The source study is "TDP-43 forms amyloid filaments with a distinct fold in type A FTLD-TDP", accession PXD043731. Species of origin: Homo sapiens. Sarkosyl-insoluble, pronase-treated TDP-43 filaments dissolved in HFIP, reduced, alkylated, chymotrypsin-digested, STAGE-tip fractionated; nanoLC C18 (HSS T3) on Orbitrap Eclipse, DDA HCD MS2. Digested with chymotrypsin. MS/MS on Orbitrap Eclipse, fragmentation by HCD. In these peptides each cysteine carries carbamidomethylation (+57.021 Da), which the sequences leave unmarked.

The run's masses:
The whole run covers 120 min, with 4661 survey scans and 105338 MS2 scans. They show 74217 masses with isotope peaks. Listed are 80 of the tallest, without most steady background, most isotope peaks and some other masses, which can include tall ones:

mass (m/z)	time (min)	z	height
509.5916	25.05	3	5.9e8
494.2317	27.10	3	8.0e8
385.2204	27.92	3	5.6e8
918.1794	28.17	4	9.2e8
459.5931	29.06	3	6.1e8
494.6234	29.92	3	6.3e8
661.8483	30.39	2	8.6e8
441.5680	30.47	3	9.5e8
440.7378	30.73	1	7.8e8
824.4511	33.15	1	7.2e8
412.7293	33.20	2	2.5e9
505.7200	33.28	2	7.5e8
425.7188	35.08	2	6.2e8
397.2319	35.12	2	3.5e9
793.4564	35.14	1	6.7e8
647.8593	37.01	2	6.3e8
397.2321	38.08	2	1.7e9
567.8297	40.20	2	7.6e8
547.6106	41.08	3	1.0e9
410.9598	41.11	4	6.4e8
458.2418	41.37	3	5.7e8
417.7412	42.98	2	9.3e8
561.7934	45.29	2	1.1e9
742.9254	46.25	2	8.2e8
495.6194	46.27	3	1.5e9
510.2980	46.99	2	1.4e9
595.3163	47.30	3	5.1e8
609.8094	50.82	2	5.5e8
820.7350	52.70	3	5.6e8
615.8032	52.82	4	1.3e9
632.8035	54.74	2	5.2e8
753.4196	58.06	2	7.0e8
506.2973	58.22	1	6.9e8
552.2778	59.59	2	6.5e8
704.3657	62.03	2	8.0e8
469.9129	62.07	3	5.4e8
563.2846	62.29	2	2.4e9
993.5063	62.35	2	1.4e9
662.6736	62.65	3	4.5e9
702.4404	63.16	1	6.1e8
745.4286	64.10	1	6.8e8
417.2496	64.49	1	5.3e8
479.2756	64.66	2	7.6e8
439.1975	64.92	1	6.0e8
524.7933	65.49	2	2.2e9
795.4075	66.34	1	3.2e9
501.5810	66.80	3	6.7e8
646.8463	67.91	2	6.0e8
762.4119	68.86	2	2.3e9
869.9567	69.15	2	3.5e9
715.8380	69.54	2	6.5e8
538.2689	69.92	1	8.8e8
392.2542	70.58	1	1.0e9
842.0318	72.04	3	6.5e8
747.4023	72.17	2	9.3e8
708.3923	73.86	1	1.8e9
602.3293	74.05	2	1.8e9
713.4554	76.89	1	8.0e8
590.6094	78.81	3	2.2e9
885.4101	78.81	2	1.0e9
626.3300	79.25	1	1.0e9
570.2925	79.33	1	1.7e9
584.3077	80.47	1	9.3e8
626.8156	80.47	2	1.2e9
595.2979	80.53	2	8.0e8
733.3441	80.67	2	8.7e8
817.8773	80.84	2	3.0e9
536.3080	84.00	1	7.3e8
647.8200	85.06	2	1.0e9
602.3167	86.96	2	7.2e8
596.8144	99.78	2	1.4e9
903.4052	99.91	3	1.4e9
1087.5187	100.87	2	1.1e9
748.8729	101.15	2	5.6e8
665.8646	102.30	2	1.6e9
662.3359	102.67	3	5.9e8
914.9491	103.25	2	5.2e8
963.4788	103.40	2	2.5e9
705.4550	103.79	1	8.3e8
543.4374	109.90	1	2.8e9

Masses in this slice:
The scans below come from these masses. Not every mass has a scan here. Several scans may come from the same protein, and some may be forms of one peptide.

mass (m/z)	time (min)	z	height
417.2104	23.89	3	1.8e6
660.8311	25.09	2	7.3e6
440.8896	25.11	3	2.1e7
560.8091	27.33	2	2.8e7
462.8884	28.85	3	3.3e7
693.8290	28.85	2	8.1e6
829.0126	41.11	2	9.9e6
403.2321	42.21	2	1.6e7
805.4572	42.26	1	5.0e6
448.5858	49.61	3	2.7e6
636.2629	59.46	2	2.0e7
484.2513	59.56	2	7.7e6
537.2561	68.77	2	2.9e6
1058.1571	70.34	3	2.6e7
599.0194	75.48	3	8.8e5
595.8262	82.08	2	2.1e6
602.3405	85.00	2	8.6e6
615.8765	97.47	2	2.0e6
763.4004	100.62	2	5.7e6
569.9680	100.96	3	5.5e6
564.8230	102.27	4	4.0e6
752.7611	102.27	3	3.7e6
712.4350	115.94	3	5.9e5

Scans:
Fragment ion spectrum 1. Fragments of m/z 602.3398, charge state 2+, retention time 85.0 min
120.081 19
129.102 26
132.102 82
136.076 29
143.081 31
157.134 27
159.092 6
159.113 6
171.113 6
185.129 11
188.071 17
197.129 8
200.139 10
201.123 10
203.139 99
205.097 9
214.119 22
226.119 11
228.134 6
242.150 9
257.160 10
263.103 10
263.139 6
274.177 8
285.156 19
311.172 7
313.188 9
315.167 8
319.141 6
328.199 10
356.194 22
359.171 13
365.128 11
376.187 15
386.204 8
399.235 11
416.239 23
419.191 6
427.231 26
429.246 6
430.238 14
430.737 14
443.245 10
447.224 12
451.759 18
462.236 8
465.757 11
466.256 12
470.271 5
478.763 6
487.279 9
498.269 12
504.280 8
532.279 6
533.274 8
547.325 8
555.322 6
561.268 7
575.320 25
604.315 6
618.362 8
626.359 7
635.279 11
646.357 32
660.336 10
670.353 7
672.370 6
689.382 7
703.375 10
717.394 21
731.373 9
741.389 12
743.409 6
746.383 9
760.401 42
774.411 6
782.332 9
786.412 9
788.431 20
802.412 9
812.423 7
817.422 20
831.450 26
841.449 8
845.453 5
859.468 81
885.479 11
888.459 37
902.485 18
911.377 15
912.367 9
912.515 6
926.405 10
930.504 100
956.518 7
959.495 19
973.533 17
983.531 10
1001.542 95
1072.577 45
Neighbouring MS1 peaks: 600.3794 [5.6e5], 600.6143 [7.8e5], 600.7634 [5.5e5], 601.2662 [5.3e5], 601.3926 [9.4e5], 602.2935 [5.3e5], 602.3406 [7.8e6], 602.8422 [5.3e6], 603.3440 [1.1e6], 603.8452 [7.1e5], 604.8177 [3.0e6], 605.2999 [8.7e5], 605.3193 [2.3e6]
Interpretation: AKDFLAGGVAAAI
ID confidence: near certain, 99%
Source protein: ADP/ATP translocase 2 (SLC25A5, P05141)
Explained peaks:
F immonium: 120.081
y1: 132.102
AA internal: 143.081
VA internal: 171.113
y2-H2O: 185.129
b2: 200.139
y2: 203.139
GGV internal: 214.119
GVA internal: 228.134
LAG internal: 242.150
DF internal: 263.103
y3: 274.177
AGGV internal: 285.156
VAAA internal: 313.188
b3: 315.167
DFL internal: 376.187
b9++: 430.238
b9++ isotope: 430.737
DFLA internal: 447.224
b4: 462.236
b10++: 465.757
b10++ isotope: 466.256
KDFL internal: 504.280
a5: 547.325
b5: 575.320
a6: 618.362
b6: 646.357
b7: 703.375
b8: 760.401
b9-H2O: 841.449
b9: 859.468
b10: 930.504
b11-H2O: 983.531
b11: 1001.542
b12: 1072.577

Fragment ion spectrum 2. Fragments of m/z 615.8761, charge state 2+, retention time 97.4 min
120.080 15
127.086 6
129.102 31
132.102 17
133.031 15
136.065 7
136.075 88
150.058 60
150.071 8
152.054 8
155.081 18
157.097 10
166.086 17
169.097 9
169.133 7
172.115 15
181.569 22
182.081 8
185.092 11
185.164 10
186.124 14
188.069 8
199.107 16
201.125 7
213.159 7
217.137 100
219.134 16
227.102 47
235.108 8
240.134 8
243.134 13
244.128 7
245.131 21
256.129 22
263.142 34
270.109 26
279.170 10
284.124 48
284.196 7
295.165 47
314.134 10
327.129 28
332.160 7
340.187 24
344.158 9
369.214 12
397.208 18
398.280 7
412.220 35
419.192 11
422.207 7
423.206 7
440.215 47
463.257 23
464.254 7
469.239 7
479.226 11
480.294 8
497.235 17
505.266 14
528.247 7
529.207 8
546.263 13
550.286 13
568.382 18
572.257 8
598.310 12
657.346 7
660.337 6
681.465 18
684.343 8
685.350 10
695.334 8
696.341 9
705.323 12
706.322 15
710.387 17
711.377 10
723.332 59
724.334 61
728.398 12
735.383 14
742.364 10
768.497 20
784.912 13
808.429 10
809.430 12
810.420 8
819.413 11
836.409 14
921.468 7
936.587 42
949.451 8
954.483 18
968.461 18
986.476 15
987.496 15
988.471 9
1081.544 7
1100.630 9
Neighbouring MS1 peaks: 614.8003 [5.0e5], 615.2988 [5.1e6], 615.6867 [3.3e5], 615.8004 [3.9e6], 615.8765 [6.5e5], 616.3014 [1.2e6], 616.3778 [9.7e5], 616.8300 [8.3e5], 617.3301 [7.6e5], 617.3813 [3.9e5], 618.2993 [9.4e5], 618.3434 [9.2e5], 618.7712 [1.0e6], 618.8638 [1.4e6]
Interpretation: VGKLGLISPAYL
ID confidence: near certain, 99%
Source protein: Derlin-1 (DERL1, Q9BUN8)
Explained peaks:
a2: 129.102
y1: 132.102
Y immonium: 136.075
b2: 157.097
y2: 295.165
b4: 398.280
y4: 463.257
y5: 550.286
b6: 568.382
b7: 681.465
b8: 768.497
b10: 936.587

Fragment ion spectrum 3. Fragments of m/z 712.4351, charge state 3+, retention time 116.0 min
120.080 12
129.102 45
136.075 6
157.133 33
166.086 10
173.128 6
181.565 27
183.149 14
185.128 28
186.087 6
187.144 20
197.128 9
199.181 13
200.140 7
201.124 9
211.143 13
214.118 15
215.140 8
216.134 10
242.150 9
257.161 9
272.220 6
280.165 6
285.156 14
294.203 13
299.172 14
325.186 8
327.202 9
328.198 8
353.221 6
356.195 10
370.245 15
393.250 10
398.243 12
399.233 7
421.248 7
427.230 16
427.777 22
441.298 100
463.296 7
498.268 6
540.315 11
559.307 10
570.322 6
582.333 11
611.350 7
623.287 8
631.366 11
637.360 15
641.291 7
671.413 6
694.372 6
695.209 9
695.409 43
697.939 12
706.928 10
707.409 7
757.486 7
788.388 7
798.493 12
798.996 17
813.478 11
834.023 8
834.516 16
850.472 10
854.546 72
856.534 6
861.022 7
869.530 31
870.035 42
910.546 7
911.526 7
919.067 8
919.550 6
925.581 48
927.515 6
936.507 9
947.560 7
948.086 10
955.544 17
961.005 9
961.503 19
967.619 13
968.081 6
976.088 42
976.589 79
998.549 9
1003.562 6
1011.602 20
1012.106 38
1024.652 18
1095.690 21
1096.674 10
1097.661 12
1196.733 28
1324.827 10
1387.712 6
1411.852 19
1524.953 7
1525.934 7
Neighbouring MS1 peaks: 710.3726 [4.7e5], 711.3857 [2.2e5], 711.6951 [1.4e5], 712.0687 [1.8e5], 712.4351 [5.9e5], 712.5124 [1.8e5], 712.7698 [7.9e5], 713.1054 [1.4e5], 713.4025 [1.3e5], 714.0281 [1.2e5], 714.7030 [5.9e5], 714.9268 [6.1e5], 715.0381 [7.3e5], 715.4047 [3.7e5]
Interpretation: LAGGVAAAISKTAVAPIERVKL
ID confidence: near certain, 99%
Source protein: ADP/ATP translocase 2 (SLC25A5, P05141)
Explained peaks:
a2: 157.133
b2: 185.128
AGG internal: 186.087
GGV internal: 214.118
b3: 242.150
AGGV internal: 285.156
b4: 299.172
AAAI internal: 327.202
y6-H2O++: 370.245
b5: 398.243
IER internal: 399.233
y7++: 427.777
y8++: 463.296
b7: 540.315
b8: 611.350
y6: 757.486
y15++: 798.493
y15++ isotope: 798.996
y16++: 834.023
y7: 854.546
y17-NH3++: 861.022
y17++: 869.530
y17++ isotope: 870.035
y18-NH3++: 910.546
y18++: 919.067
y8: 925.581
y20++: 976.088
y20++ isotope: 976.589
y21++: 1011.602
y21++ isotope: 1012.106
y9: 1024.652
y10: 1095.690
y11: 1196.733
y12: 1324.827
y13: 1411.852
y14: 1524.953

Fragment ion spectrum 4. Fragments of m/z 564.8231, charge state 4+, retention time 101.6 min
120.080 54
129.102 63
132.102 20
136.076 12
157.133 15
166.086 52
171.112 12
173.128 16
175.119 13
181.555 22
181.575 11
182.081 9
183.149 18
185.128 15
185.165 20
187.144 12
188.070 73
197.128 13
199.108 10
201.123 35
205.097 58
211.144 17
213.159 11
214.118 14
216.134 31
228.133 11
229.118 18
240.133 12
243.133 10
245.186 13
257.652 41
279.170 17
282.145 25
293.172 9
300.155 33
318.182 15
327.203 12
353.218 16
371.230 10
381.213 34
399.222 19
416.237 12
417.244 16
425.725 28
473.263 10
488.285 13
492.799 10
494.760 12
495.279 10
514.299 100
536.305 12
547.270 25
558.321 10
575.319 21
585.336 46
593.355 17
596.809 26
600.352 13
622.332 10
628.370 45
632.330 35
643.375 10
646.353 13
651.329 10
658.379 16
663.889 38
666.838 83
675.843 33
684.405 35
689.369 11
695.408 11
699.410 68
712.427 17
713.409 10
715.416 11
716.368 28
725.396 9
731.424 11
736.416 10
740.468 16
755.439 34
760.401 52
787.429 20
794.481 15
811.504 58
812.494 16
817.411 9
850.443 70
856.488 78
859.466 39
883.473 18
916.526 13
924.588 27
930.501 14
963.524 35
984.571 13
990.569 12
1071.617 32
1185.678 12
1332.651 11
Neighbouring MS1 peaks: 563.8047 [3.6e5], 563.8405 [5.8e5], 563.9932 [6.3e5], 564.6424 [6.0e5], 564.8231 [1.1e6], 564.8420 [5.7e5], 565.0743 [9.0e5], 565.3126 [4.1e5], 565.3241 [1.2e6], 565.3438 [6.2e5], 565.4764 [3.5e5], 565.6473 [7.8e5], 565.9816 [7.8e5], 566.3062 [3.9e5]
Against scan 1, the neutral mass is about 1052.60 Da heavier. Recurring here: scan 1's b5, b6, b8, b9 and b10.
Interpretation: AKDFLAGGVAAAISKTAVAPIER
ID confidence: near certain, 99%
Source protein: ADP/ATP translocase 2 (SLC25A5, P05141)
Explained peaks:
F immonium: 120.080
y1: 175.119
GGV internal: 214.118
GVA internal: 228.133
y4++: 257.652
y5++: 293.172
AAAI internal: 327.203
y3: 417.244
y9++: 492.799
y4: 514.299
y10++: 536.305
b5: 575.319
y5: 585.336
y12++: 628.370
b6: 646.353
y13++: 663.889
y6: 684.405
y14++: 699.410
y7: 755.439
b8: 760.401
y8: 856.488
b9: 859.466
b10: 930.501
y9: 984.571
y10: 1071.617

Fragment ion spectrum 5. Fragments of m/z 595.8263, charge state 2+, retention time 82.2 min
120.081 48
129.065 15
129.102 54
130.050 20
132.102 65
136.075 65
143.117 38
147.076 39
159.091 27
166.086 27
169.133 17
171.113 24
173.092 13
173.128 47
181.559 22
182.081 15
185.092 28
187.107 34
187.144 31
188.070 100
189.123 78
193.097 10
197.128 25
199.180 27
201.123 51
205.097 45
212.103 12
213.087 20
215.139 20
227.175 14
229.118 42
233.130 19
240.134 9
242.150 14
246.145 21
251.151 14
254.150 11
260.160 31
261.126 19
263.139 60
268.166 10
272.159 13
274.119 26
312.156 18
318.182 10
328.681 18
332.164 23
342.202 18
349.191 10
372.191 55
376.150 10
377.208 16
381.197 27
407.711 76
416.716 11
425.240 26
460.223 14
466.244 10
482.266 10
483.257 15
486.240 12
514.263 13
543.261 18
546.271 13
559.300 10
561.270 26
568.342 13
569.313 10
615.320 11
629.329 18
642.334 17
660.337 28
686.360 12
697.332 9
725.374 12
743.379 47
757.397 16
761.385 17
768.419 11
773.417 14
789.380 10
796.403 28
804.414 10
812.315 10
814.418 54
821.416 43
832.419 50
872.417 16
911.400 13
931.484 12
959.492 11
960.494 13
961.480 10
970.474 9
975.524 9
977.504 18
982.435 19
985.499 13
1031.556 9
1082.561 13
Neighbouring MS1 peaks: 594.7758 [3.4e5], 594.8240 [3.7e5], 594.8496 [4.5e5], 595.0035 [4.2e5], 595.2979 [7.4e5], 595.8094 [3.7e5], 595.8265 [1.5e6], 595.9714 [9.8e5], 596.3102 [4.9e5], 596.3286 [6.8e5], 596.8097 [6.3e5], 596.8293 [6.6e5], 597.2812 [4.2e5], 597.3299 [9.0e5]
Interpretation: M[Oxidation]IAQTVTAVAGL
ID confidence: near certain, 99%
Source protein: ADP/ATP translocase 2 (SLC25A5, P05141)
Explained peaks:
y1: 132.102
y2-H2O: 171.113
y2: 189.123
b2-CH4SO: 197.128
a2: 233.130
y3-H2O: 242.150
VTA-H2O internal: 254.150
y3: 260.160
b2: 261.126
b3-CH4SO: 268.166
VTA internal: 272.159
b3: 332.164
b4: 460.223
b5-H2O: 543.261
b5: 561.270
b6-H2O: 642.334
b6: 660.337
b7-H2O: 743.379
b7: 761.385
b8-CH4SO: 768.419
b8-H2O: 814.418
b8: 832.419
b9: 931.484
b10-NH3: 985.499

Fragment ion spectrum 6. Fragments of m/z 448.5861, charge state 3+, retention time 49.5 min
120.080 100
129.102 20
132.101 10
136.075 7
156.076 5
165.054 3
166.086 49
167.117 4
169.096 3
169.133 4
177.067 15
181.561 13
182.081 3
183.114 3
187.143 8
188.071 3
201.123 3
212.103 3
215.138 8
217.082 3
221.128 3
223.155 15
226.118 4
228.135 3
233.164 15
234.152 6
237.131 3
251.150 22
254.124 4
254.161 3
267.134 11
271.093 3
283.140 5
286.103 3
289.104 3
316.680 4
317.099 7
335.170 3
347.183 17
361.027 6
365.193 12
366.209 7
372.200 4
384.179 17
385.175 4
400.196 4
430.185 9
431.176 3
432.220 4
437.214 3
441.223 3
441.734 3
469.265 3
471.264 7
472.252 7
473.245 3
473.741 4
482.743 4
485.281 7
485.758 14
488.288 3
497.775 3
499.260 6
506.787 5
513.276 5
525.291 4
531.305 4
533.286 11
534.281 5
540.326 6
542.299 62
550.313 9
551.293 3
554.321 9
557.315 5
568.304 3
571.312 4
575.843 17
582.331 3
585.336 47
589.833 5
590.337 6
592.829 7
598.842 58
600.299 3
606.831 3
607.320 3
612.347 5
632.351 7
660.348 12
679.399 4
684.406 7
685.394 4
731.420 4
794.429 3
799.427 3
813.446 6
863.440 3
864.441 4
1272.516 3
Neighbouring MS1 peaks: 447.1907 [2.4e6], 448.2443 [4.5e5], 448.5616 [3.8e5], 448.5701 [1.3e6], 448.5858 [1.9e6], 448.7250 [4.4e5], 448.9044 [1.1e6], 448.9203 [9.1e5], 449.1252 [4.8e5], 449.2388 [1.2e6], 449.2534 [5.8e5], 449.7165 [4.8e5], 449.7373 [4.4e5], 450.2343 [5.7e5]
Interpretation: FLNREVPREAL
ID confidence: near certain, 99%
Source protein: Pescadillo homolog (PES1, O00541)
Explained peaks:
F immonium: 120.080
y1: 132.101
LN internal: 228.135
a2: 233.164
PR internal: 254.161
NRE internal: 400.196
y4-NH3: 471.264
y8++: 485.281
y4: 488.288
b8-H2O++: 497.775
NREV internal: 499.260
b8++: 506.787
LNRE internal: 513.276
b4: 531.305
y9-H2O++: 533.286
y9++: 542.299
y5-NH3: 568.304
b9++: 571.312
y5: 585.336
y10-H2O++: 589.833
y10-NH3++: 590.337
y10++: 598.842
b10++: 606.831
a5: 632.351
b5: 660.348
y6: 684.406
y7: 813.446

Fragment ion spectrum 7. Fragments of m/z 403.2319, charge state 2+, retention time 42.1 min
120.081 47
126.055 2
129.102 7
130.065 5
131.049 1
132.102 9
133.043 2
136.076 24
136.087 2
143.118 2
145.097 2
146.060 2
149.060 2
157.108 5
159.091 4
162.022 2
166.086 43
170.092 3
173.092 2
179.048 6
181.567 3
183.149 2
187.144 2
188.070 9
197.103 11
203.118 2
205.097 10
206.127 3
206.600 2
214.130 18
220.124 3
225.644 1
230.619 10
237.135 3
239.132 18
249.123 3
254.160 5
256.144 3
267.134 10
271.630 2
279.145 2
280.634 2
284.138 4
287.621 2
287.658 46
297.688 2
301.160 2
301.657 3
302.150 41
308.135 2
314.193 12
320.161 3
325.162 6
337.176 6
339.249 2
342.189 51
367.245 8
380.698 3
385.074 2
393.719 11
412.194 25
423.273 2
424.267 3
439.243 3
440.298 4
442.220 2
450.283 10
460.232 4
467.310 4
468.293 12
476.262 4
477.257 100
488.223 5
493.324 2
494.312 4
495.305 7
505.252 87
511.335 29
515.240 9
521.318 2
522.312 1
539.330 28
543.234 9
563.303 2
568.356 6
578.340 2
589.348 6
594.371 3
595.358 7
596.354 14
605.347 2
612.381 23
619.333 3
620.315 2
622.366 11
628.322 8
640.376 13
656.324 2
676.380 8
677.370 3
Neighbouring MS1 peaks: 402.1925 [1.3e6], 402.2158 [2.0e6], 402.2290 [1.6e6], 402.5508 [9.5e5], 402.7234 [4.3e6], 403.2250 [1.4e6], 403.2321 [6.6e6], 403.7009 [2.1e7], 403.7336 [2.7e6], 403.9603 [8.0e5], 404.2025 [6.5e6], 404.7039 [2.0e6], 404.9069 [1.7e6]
Interpretation: RPITATF
ID confidence: near certain, 99%
Source protein: Derlin-1 (DERL1, Q9BUN8)
Explained peaks:
F immonium: 120.081
y1: 166.086
b4-H2O++: 225.644
b2-NH3: 237.135
y2-H2O: 249.123
b2: 254.160
y2: 267.134
y3-H2O: 320.161
a3: 339.249
b3: 367.245
a4: 440.298
b4-H2O: 450.283
b4: 468.293
a5: 511.335
b5-H2O: 521.318
b5: 539.330
a6: 612.381
b6-H2O: 622.366
b6: 640.376

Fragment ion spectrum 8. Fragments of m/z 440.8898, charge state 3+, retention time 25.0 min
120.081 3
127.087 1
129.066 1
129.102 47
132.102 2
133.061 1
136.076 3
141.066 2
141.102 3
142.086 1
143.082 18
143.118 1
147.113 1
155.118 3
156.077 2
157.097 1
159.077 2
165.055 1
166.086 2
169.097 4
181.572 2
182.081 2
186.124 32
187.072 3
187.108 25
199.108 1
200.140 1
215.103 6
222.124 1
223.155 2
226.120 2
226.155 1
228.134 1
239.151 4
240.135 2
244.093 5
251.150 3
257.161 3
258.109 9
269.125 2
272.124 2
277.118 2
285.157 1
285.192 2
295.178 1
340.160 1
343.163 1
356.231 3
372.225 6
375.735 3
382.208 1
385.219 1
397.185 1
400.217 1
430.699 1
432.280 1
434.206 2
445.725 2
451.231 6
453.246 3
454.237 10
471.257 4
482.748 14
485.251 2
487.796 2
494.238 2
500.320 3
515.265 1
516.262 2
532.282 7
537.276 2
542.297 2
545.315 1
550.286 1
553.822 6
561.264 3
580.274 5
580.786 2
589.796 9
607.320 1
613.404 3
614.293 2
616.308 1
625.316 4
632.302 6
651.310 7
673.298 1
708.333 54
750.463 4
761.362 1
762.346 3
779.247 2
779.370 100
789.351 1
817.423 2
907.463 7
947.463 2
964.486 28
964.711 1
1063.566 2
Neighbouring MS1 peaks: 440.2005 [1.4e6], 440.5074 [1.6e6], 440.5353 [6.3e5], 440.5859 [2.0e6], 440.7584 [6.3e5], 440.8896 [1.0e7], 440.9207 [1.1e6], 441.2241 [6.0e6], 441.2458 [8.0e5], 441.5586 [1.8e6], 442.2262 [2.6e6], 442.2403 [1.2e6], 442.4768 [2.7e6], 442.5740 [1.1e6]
Interpretation: AADVGKAGAEREF
ID confidence: near certain, 99%
Source protein: ADP/ATP translocase 2 (SLC25A5, P05141)
Explained peaks:
F immonium: 120.081
AG internal: 129.066
VG-CO internal: 129.102
b2: 143.082
VG internal: 157.097
AD-CO internal: 159.077
y1: 166.086
GK internal: 186.124
AD internal: 187.072
DV-CO internal: 187.108
KA internal: 200.140
DV internal: 215.103
y3++: 226.120
GKA internal: 257.161
b3: 258.109
DVG internal: 272.124
y2-H2O: 277.118
VGK internal: 285.192
ADVG internal: 343.163
VGKA internal: 356.231
DVGK internal: 400.217
y3-NH3: 434.206
y8-NH3++: 445.725
y3: 451.231
y8++: 454.237
y9++: 482.748
y10++: 532.282
b6: 542.297
y4: 580.274
y11-H2O++: 580.786
y11++: 589.796
y12-H2O++: 616.308
y12++: 625.316
y5: 651.310
y6: 708.333
y7-H2O: 761.362
y7-NH3: 762.346
y7: 779.370
y8: 907.463
y9-NH3: 947.463
y9: 964.486

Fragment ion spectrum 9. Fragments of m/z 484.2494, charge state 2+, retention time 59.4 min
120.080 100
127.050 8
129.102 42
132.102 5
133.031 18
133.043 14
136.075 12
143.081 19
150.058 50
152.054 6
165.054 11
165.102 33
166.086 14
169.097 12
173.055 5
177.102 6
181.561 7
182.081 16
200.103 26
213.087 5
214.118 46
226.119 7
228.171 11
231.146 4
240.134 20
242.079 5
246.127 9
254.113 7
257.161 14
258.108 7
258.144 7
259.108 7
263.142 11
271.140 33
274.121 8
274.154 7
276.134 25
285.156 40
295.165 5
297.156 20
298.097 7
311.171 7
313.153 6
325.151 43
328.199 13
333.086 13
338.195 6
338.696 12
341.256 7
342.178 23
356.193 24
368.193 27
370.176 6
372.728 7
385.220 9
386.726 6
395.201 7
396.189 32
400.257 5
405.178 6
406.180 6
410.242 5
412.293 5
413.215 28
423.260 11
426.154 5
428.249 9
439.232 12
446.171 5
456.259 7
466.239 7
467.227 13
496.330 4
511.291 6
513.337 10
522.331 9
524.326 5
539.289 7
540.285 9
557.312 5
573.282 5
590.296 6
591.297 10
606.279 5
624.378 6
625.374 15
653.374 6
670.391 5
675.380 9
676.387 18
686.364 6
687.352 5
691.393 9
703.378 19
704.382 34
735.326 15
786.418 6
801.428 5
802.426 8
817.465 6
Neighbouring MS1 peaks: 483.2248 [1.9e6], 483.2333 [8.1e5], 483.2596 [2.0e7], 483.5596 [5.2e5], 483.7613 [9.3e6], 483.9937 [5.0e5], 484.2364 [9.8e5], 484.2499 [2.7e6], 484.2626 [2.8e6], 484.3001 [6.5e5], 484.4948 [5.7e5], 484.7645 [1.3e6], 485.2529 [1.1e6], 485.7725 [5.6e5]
Interpretation: GDCLVKIY
ID confidence: very likely, 90%
Source protein: ADP/ATP translocase 2 (SLC25A5, P05141)
Explained peaks:
C(cam) immonium: 133.043
Y immonium: 136.075
b2: 173.055
y1: 182.081
y2: 295.165
b3: 333.086
y3: 423.260
b4: 446.171
y4: 522.331
b7: 786.418

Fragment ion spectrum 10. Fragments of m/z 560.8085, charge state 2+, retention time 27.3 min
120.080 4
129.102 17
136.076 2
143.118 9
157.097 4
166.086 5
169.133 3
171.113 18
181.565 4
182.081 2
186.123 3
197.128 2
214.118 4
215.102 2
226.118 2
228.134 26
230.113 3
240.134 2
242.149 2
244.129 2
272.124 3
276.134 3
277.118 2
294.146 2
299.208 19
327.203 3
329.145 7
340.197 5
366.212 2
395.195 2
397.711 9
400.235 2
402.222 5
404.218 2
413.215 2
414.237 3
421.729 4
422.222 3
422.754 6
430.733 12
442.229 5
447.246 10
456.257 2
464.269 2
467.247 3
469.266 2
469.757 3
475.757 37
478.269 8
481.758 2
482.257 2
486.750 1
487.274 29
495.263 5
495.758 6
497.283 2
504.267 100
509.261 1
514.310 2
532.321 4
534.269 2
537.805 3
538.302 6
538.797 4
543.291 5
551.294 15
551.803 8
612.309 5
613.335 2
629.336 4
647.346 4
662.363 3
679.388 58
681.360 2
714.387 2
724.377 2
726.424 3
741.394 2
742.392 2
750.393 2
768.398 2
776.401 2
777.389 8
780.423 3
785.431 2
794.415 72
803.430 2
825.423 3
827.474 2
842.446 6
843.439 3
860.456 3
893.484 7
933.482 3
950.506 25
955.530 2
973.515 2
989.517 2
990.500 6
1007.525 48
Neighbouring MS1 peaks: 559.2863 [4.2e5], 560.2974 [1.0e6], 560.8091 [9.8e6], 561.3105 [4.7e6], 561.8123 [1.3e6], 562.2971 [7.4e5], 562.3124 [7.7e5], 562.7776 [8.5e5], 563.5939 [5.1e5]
Interpretation: LGGVDKRTQF
ID confidence: near certain, 99%
Source protein: ADP/ATP translocase 2 (SLC25A5, P05141)
Explained peaks:
F immonium: 120.080
GV-CO internal: 129.102
a2: 143.118
GV internal: 157.097
y1: 166.086
b2: 171.113
GGV internal: 214.118
VD internal: 215.102
b3: 228.134
TQ internal: 230.113
DK internal: 244.129
GVD internal: 272.124
y2-H2O: 276.134
y2-NH3: 277.118
y2: 294.146
a4: 299.208
b4: 327.203
GGVD internal: 329.145
y5++: 340.197
y3: 395.195
y6++: 397.711
b8++: 414.237
b5: 442.229
y7++: 447.246
y8-NH3++: 467.247
b9-H2O++: 469.266
b9-NH3++: 469.757
y8++: 475.757
b9++: 478.269
y9-H2O++: 495.263
y9-NH3++: 495.758
y9++: 504.267
KRTQ internal: 514.310
y4-NH3: 534.269
y4: 551.294
p-H2O++: 551.803
y5-NH3: 662.363
y5: 679.388
b7: 726.424
y6-H2O: 776.401
y6-NH3: 777.389
y6: 794.415
b8: 827.474
y7: 893.484
y8-NH3: 933.482
y8: 950.506
b9: 955.530
y9-H2O: 989.517
y9-NH3: 990.500
y9: 1007.525

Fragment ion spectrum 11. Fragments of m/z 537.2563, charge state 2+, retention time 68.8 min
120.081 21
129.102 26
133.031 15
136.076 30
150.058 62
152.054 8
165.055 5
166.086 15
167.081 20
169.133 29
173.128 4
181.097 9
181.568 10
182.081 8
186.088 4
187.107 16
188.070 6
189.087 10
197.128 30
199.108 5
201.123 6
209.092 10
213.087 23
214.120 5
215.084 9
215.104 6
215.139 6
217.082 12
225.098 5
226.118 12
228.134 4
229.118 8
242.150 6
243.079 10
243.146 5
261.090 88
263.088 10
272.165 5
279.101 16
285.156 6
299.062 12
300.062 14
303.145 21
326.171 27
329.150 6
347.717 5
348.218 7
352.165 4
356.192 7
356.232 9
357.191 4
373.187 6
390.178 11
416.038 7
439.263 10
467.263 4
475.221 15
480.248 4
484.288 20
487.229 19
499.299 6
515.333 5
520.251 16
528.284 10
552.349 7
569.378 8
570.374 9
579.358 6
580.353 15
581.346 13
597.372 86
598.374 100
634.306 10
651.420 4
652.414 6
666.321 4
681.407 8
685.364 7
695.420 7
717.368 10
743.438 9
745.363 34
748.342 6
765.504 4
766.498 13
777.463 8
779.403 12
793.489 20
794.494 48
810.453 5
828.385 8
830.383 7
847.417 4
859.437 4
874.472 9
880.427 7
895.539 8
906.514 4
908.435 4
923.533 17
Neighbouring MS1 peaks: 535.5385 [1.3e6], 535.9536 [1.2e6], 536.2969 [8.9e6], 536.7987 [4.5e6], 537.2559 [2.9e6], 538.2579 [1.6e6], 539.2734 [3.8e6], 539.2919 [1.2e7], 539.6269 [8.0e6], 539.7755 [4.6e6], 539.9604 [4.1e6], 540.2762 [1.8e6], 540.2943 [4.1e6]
Interpretation: EPVNFPSHF
ID confidence: very likely, 90%
Source protein: F-box only protein 21 (FBXO21, O94952)
Explained peaks:
F immonium: 120.081
y1: 166.086
a2: 199.108
b2-H2O: 209.092
y2: 303.145
b3: 326.171
y3: 390.178
y4: 487.229
y5: 634.306
b6-H2O: 666.321
y6: 748.342
y7-NH3: 830.383
y7: 847.417
a8: 880.427
b8: 908.435

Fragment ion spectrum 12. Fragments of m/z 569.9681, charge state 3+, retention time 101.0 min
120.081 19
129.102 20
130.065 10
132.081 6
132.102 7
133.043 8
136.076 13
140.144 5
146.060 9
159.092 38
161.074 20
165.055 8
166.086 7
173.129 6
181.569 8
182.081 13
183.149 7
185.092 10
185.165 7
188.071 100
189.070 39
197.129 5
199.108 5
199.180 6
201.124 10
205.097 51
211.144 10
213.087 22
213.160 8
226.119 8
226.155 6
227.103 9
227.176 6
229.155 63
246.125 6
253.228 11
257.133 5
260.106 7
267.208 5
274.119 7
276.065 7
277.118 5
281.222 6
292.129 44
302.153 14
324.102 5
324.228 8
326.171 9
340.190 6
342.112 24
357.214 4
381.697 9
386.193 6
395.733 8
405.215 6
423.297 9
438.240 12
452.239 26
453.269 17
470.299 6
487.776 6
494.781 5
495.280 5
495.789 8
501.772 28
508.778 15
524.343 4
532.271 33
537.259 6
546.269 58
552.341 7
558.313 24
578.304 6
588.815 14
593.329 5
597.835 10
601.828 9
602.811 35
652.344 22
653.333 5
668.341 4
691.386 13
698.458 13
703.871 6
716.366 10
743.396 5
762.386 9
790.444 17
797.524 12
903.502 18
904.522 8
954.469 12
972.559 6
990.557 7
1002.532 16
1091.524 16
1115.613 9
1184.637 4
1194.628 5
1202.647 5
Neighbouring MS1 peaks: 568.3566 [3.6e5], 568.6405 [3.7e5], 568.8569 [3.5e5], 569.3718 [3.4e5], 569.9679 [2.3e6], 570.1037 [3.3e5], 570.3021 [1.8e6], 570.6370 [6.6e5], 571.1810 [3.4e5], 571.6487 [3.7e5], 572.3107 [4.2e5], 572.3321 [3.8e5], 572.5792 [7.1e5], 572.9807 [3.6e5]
Interpretation: GMLPDPKNTHIVISW
ID confidence: near certain, 99%
Source protein: ADP/ATP translocase 2 (SLC25A5, P05141)
Explained peaks:
W immonium: 159.092
a2: 161.074
b2: 189.070
y1: 205.097
y2-H2O: 274.119
y2: 292.129
b3: 302.153
LPD internal: 326.171
y3: 405.215
b10-H2O++: 537.259
b10++: 546.269
PKNTH internal: 578.304
y10++: 597.835
b11++: 602.811
b12++: 652.344
PKNTHI internal: 691.386
y12++: 703.871
b14-H2O++: 743.396
b9: 954.469
b10: 1091.524

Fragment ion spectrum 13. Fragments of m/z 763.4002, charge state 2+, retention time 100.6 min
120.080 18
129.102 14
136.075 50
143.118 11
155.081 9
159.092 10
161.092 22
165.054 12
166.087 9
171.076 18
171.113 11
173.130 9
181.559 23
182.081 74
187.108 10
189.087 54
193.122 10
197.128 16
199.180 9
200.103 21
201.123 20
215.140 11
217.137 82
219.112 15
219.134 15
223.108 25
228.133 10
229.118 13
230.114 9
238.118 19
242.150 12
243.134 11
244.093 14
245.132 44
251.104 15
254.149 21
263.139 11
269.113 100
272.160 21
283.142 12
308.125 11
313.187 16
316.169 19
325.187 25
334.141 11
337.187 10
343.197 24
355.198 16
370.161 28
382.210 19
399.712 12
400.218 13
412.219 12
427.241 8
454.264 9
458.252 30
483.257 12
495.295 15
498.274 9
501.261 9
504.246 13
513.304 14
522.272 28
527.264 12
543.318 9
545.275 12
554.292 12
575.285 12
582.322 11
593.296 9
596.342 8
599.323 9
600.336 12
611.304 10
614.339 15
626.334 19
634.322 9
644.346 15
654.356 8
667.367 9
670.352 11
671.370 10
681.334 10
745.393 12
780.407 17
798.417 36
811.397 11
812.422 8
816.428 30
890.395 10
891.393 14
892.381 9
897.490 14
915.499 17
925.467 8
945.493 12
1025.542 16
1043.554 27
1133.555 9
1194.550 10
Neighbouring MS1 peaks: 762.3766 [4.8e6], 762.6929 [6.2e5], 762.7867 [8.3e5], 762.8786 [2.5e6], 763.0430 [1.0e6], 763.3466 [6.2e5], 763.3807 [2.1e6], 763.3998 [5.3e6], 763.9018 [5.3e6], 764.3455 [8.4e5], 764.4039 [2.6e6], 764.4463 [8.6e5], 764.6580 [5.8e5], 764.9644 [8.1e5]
Interpretation: MIAQTVTAVAGLTSY
ID confidence: near certain, 99%
Source protein: ADP/ATP translocase 2 (SLC25A5, P05141)
Explained peaks:
Y immonium: 136.075
y1: 182.081
a2: 217.137
VAG internal: 228.133
AVA internal: 242.150
b2: 245.132
y2-H2O: 251.104
VTA-H2O internal: 254.149
y2: 269.113
VTA internal: 272.160
IAQ internal: 313.187
b3: 316.169
TAVA internal: 343.197
y3: 370.161
AQTV internal: 400.218
b5-H2O: 527.264
b5: 545.275
y6-H2O: 593.296
y6: 611.304
b6-H2O: 626.334
b6: 644.346
b7: 745.393
b8-H2O: 798.417
b8: 816.428
b9-H2O: 897.490
b9: 915.499
b11-H2O: 1025.542
b11: 1043.554

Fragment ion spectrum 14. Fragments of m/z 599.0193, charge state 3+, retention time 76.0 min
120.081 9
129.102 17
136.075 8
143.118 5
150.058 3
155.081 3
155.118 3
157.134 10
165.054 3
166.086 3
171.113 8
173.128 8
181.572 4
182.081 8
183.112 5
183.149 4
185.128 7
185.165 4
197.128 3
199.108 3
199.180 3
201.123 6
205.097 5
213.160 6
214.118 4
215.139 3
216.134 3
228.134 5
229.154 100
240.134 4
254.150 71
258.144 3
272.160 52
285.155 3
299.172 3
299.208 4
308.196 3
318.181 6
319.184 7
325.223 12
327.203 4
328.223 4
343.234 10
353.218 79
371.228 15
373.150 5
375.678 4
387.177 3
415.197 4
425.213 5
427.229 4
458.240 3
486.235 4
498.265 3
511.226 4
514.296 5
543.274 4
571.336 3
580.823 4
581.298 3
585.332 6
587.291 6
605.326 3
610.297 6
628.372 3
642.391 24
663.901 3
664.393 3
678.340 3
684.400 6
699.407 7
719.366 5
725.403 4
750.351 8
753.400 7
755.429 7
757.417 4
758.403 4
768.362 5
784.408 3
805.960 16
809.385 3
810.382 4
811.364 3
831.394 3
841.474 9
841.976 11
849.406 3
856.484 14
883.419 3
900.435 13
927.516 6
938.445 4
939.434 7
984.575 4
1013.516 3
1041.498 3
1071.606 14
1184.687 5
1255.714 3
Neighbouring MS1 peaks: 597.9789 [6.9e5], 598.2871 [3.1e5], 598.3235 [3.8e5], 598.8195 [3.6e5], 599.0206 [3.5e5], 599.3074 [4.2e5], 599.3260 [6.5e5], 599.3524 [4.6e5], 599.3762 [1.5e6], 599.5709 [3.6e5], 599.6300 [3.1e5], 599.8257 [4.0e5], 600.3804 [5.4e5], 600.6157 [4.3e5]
Against scan 3, the neutral mass is about 340.25 Da lighter. The peaks in common include scan 3's b2 and b4. Shifted by that mass: that scan's y7 to 514.296 (y4 here), y8 to 585.332 (y5 here), y9 to 684.400 (y6 here), y10 to 755.429 (y7 here), y11 to 856.484 (y8 here).
Interpretation: LAGGVAAAISKTAVAPIER
ID confidence: very likely, 90%
Source protein: ADP/ATP translocase 2 (SLC25A5, P05141)
Explained peaks:
a2: 157.134
b2: 185.128
b4: 299.172
y4: 514.296
y5: 585.332
y12++: 628.372
y13++: 663.901
y6: 684.400
y14++: 699.407
y7: 755.429
y17++: 805.960
y18++: 841.474
y18++ isotope: 841.976
y8: 856.484
y9: 984.575
y10: 1071.606
y11: 1184.687
y12: 1255.714

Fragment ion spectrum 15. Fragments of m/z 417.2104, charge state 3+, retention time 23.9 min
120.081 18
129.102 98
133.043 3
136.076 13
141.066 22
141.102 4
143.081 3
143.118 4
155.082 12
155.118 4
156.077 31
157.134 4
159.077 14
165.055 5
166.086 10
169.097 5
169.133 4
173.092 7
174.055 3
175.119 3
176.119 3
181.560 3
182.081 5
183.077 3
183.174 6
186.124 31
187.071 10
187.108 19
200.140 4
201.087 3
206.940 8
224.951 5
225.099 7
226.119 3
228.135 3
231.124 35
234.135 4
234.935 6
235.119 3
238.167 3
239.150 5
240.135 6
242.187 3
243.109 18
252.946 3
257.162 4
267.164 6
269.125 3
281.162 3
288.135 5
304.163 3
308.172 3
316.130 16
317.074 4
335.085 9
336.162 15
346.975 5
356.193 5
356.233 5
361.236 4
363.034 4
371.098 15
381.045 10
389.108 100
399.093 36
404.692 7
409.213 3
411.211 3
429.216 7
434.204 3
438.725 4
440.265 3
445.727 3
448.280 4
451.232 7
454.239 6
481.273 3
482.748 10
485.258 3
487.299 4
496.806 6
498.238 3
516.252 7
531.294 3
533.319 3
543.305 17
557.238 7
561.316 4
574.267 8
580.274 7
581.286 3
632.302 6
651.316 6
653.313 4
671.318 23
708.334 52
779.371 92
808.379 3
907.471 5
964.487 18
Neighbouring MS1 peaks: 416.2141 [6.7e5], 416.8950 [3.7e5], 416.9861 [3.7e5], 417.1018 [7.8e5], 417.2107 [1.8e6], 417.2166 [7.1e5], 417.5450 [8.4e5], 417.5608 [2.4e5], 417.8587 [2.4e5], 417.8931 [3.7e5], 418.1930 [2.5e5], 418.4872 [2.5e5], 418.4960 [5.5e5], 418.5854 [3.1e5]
Against scan 8, this peptide measures about 71.04 Da lighter. The peaks in common include scan 8's y4, y5, y6, y7, y8, y8++, y9 and y9++. Shifted by that mass: that scan's b3 to 187.071 (b2 here).
Interpretation: ADVGKAGAEREF
ID confidence: near certain, 99%
Source protein: ADP/ATP translocase 2 (SLC25A5, P05141)
Explained peaks:
F immonium: 120.081
a2: 159.077
y1: 166.086
b2: 187.071
y3++: 226.119
GKA internal: 257.162
VGKA internal: 356.233
p-H2O+++: 411.211
y3-NH3: 434.204
y8-NH3++: 445.727
y3: 451.232
y8++: 454.239
y9++: 482.748
y4: 580.274
y11-NH3++: 581.286
y5: 651.316
y6: 708.334
y7: 779.371
y8: 907.471
y9: 964.487

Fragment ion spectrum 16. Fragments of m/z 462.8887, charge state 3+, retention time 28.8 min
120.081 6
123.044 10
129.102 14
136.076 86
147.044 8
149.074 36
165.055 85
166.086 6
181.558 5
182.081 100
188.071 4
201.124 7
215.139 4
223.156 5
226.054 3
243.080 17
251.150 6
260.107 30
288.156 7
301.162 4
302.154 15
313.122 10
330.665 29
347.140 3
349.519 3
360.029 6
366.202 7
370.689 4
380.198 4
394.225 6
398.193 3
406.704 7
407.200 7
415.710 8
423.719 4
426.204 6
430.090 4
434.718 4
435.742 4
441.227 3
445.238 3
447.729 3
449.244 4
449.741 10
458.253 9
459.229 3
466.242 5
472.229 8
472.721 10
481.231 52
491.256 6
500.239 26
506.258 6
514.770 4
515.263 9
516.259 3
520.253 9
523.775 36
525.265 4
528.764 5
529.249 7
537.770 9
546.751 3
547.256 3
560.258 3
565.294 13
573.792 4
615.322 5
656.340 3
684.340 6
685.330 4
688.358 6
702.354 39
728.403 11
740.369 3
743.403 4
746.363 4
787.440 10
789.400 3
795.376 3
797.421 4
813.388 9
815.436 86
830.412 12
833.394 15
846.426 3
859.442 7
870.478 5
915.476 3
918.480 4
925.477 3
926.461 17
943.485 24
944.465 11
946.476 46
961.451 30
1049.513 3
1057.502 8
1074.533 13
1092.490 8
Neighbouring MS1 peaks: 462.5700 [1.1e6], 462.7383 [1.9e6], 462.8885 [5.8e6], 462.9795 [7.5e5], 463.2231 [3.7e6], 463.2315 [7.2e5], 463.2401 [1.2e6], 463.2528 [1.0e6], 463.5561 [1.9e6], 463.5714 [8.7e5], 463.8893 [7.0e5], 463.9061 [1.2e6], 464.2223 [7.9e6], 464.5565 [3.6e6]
Interpretation: MQSGRKGTDIMY
ID confidence: near certain, 99%
Source protein: ADP/ATP translocase 2 (SLC25A5, P05141)
Explained peaks:
Y immonium: 136.076
y1: 182.081
b2-NH3: 243.080
b2: 260.107
SGR internal: 301.162
y2: 313.122
b3: 347.140
b8++: 423.719
y3: 426.204
b9-H2O++: 472.229
b9-NH3++: 472.721
b9++: 481.231
b10-H2O++: 528.764
b10-NH3++: 529.249
b10++: 537.770
b5: 560.258
b6: 688.358
b8: 846.426
b9: 961.451
b10-NH3: 1057.502
b10: 1074.533

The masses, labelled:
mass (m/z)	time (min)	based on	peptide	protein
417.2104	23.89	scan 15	ADVGKAGAEREF	SLC25A5
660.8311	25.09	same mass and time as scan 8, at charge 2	AADVGKAGAEREF	SLC25A5
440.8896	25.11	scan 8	AADVGKAGAEREF	SLC25A5
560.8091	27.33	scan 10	LGGVDKRTQF	SLC25A5
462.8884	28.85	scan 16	MQSGRKGTDIMY	SLC25A5
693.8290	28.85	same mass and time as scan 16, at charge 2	MQSGRKGTDIMY	SLC25A5
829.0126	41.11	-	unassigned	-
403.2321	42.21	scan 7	RPITATF	DERL1
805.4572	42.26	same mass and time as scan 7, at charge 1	RPITATF	DERL1
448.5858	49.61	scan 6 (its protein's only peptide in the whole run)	FLNREVPREAL	PES1 (rests on one peptide)
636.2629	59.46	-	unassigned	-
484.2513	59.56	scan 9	GDCLVKIY	SLC25A5
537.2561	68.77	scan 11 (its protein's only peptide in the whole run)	EPVNFPSHF	FBXO21 (rests on one peptide)
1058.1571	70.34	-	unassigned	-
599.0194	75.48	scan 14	LAGGVAAAISKTAVAPIER	SLC25A5
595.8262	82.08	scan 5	M[Oxidation]IAQTVTAVAGL	SLC25A5
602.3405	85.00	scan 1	AKDFLAGGVAAAI	SLC25A5
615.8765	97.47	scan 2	VGKLGLISPAYL	DERL1
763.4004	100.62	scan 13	MIAQTVTAVAGLTSY	SLC25A5
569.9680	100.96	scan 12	GMLPDPKNTHIVISW	SLC25A5
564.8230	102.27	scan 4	AKDFLAGGVAAAISKTAVAPIER	SLC25A5
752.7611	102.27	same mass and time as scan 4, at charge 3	AKDFLAGGVAAAISKTAVAPIER	SLC25A5
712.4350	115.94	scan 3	LAGGVAAAISKTAVAPIERVKL	SLC25A5

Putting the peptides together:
- Scans 1, 3, 4, 5, 8, 9, 10, 12, 13, 14, 15 and 16: 12 peptides of ADP/ATP translocase 2 (SLC25A5, P05141). These scans cover residues 9-34, 100-109, 142-154, 158-165, 200-229 and 240-251 of its 298 residues.
- Scans 2 and 7: 2 peptides of Derlin-1 (DERL1, Q9BUN8). These scans cover residues 28-39 and 54-60 of its 251 residues.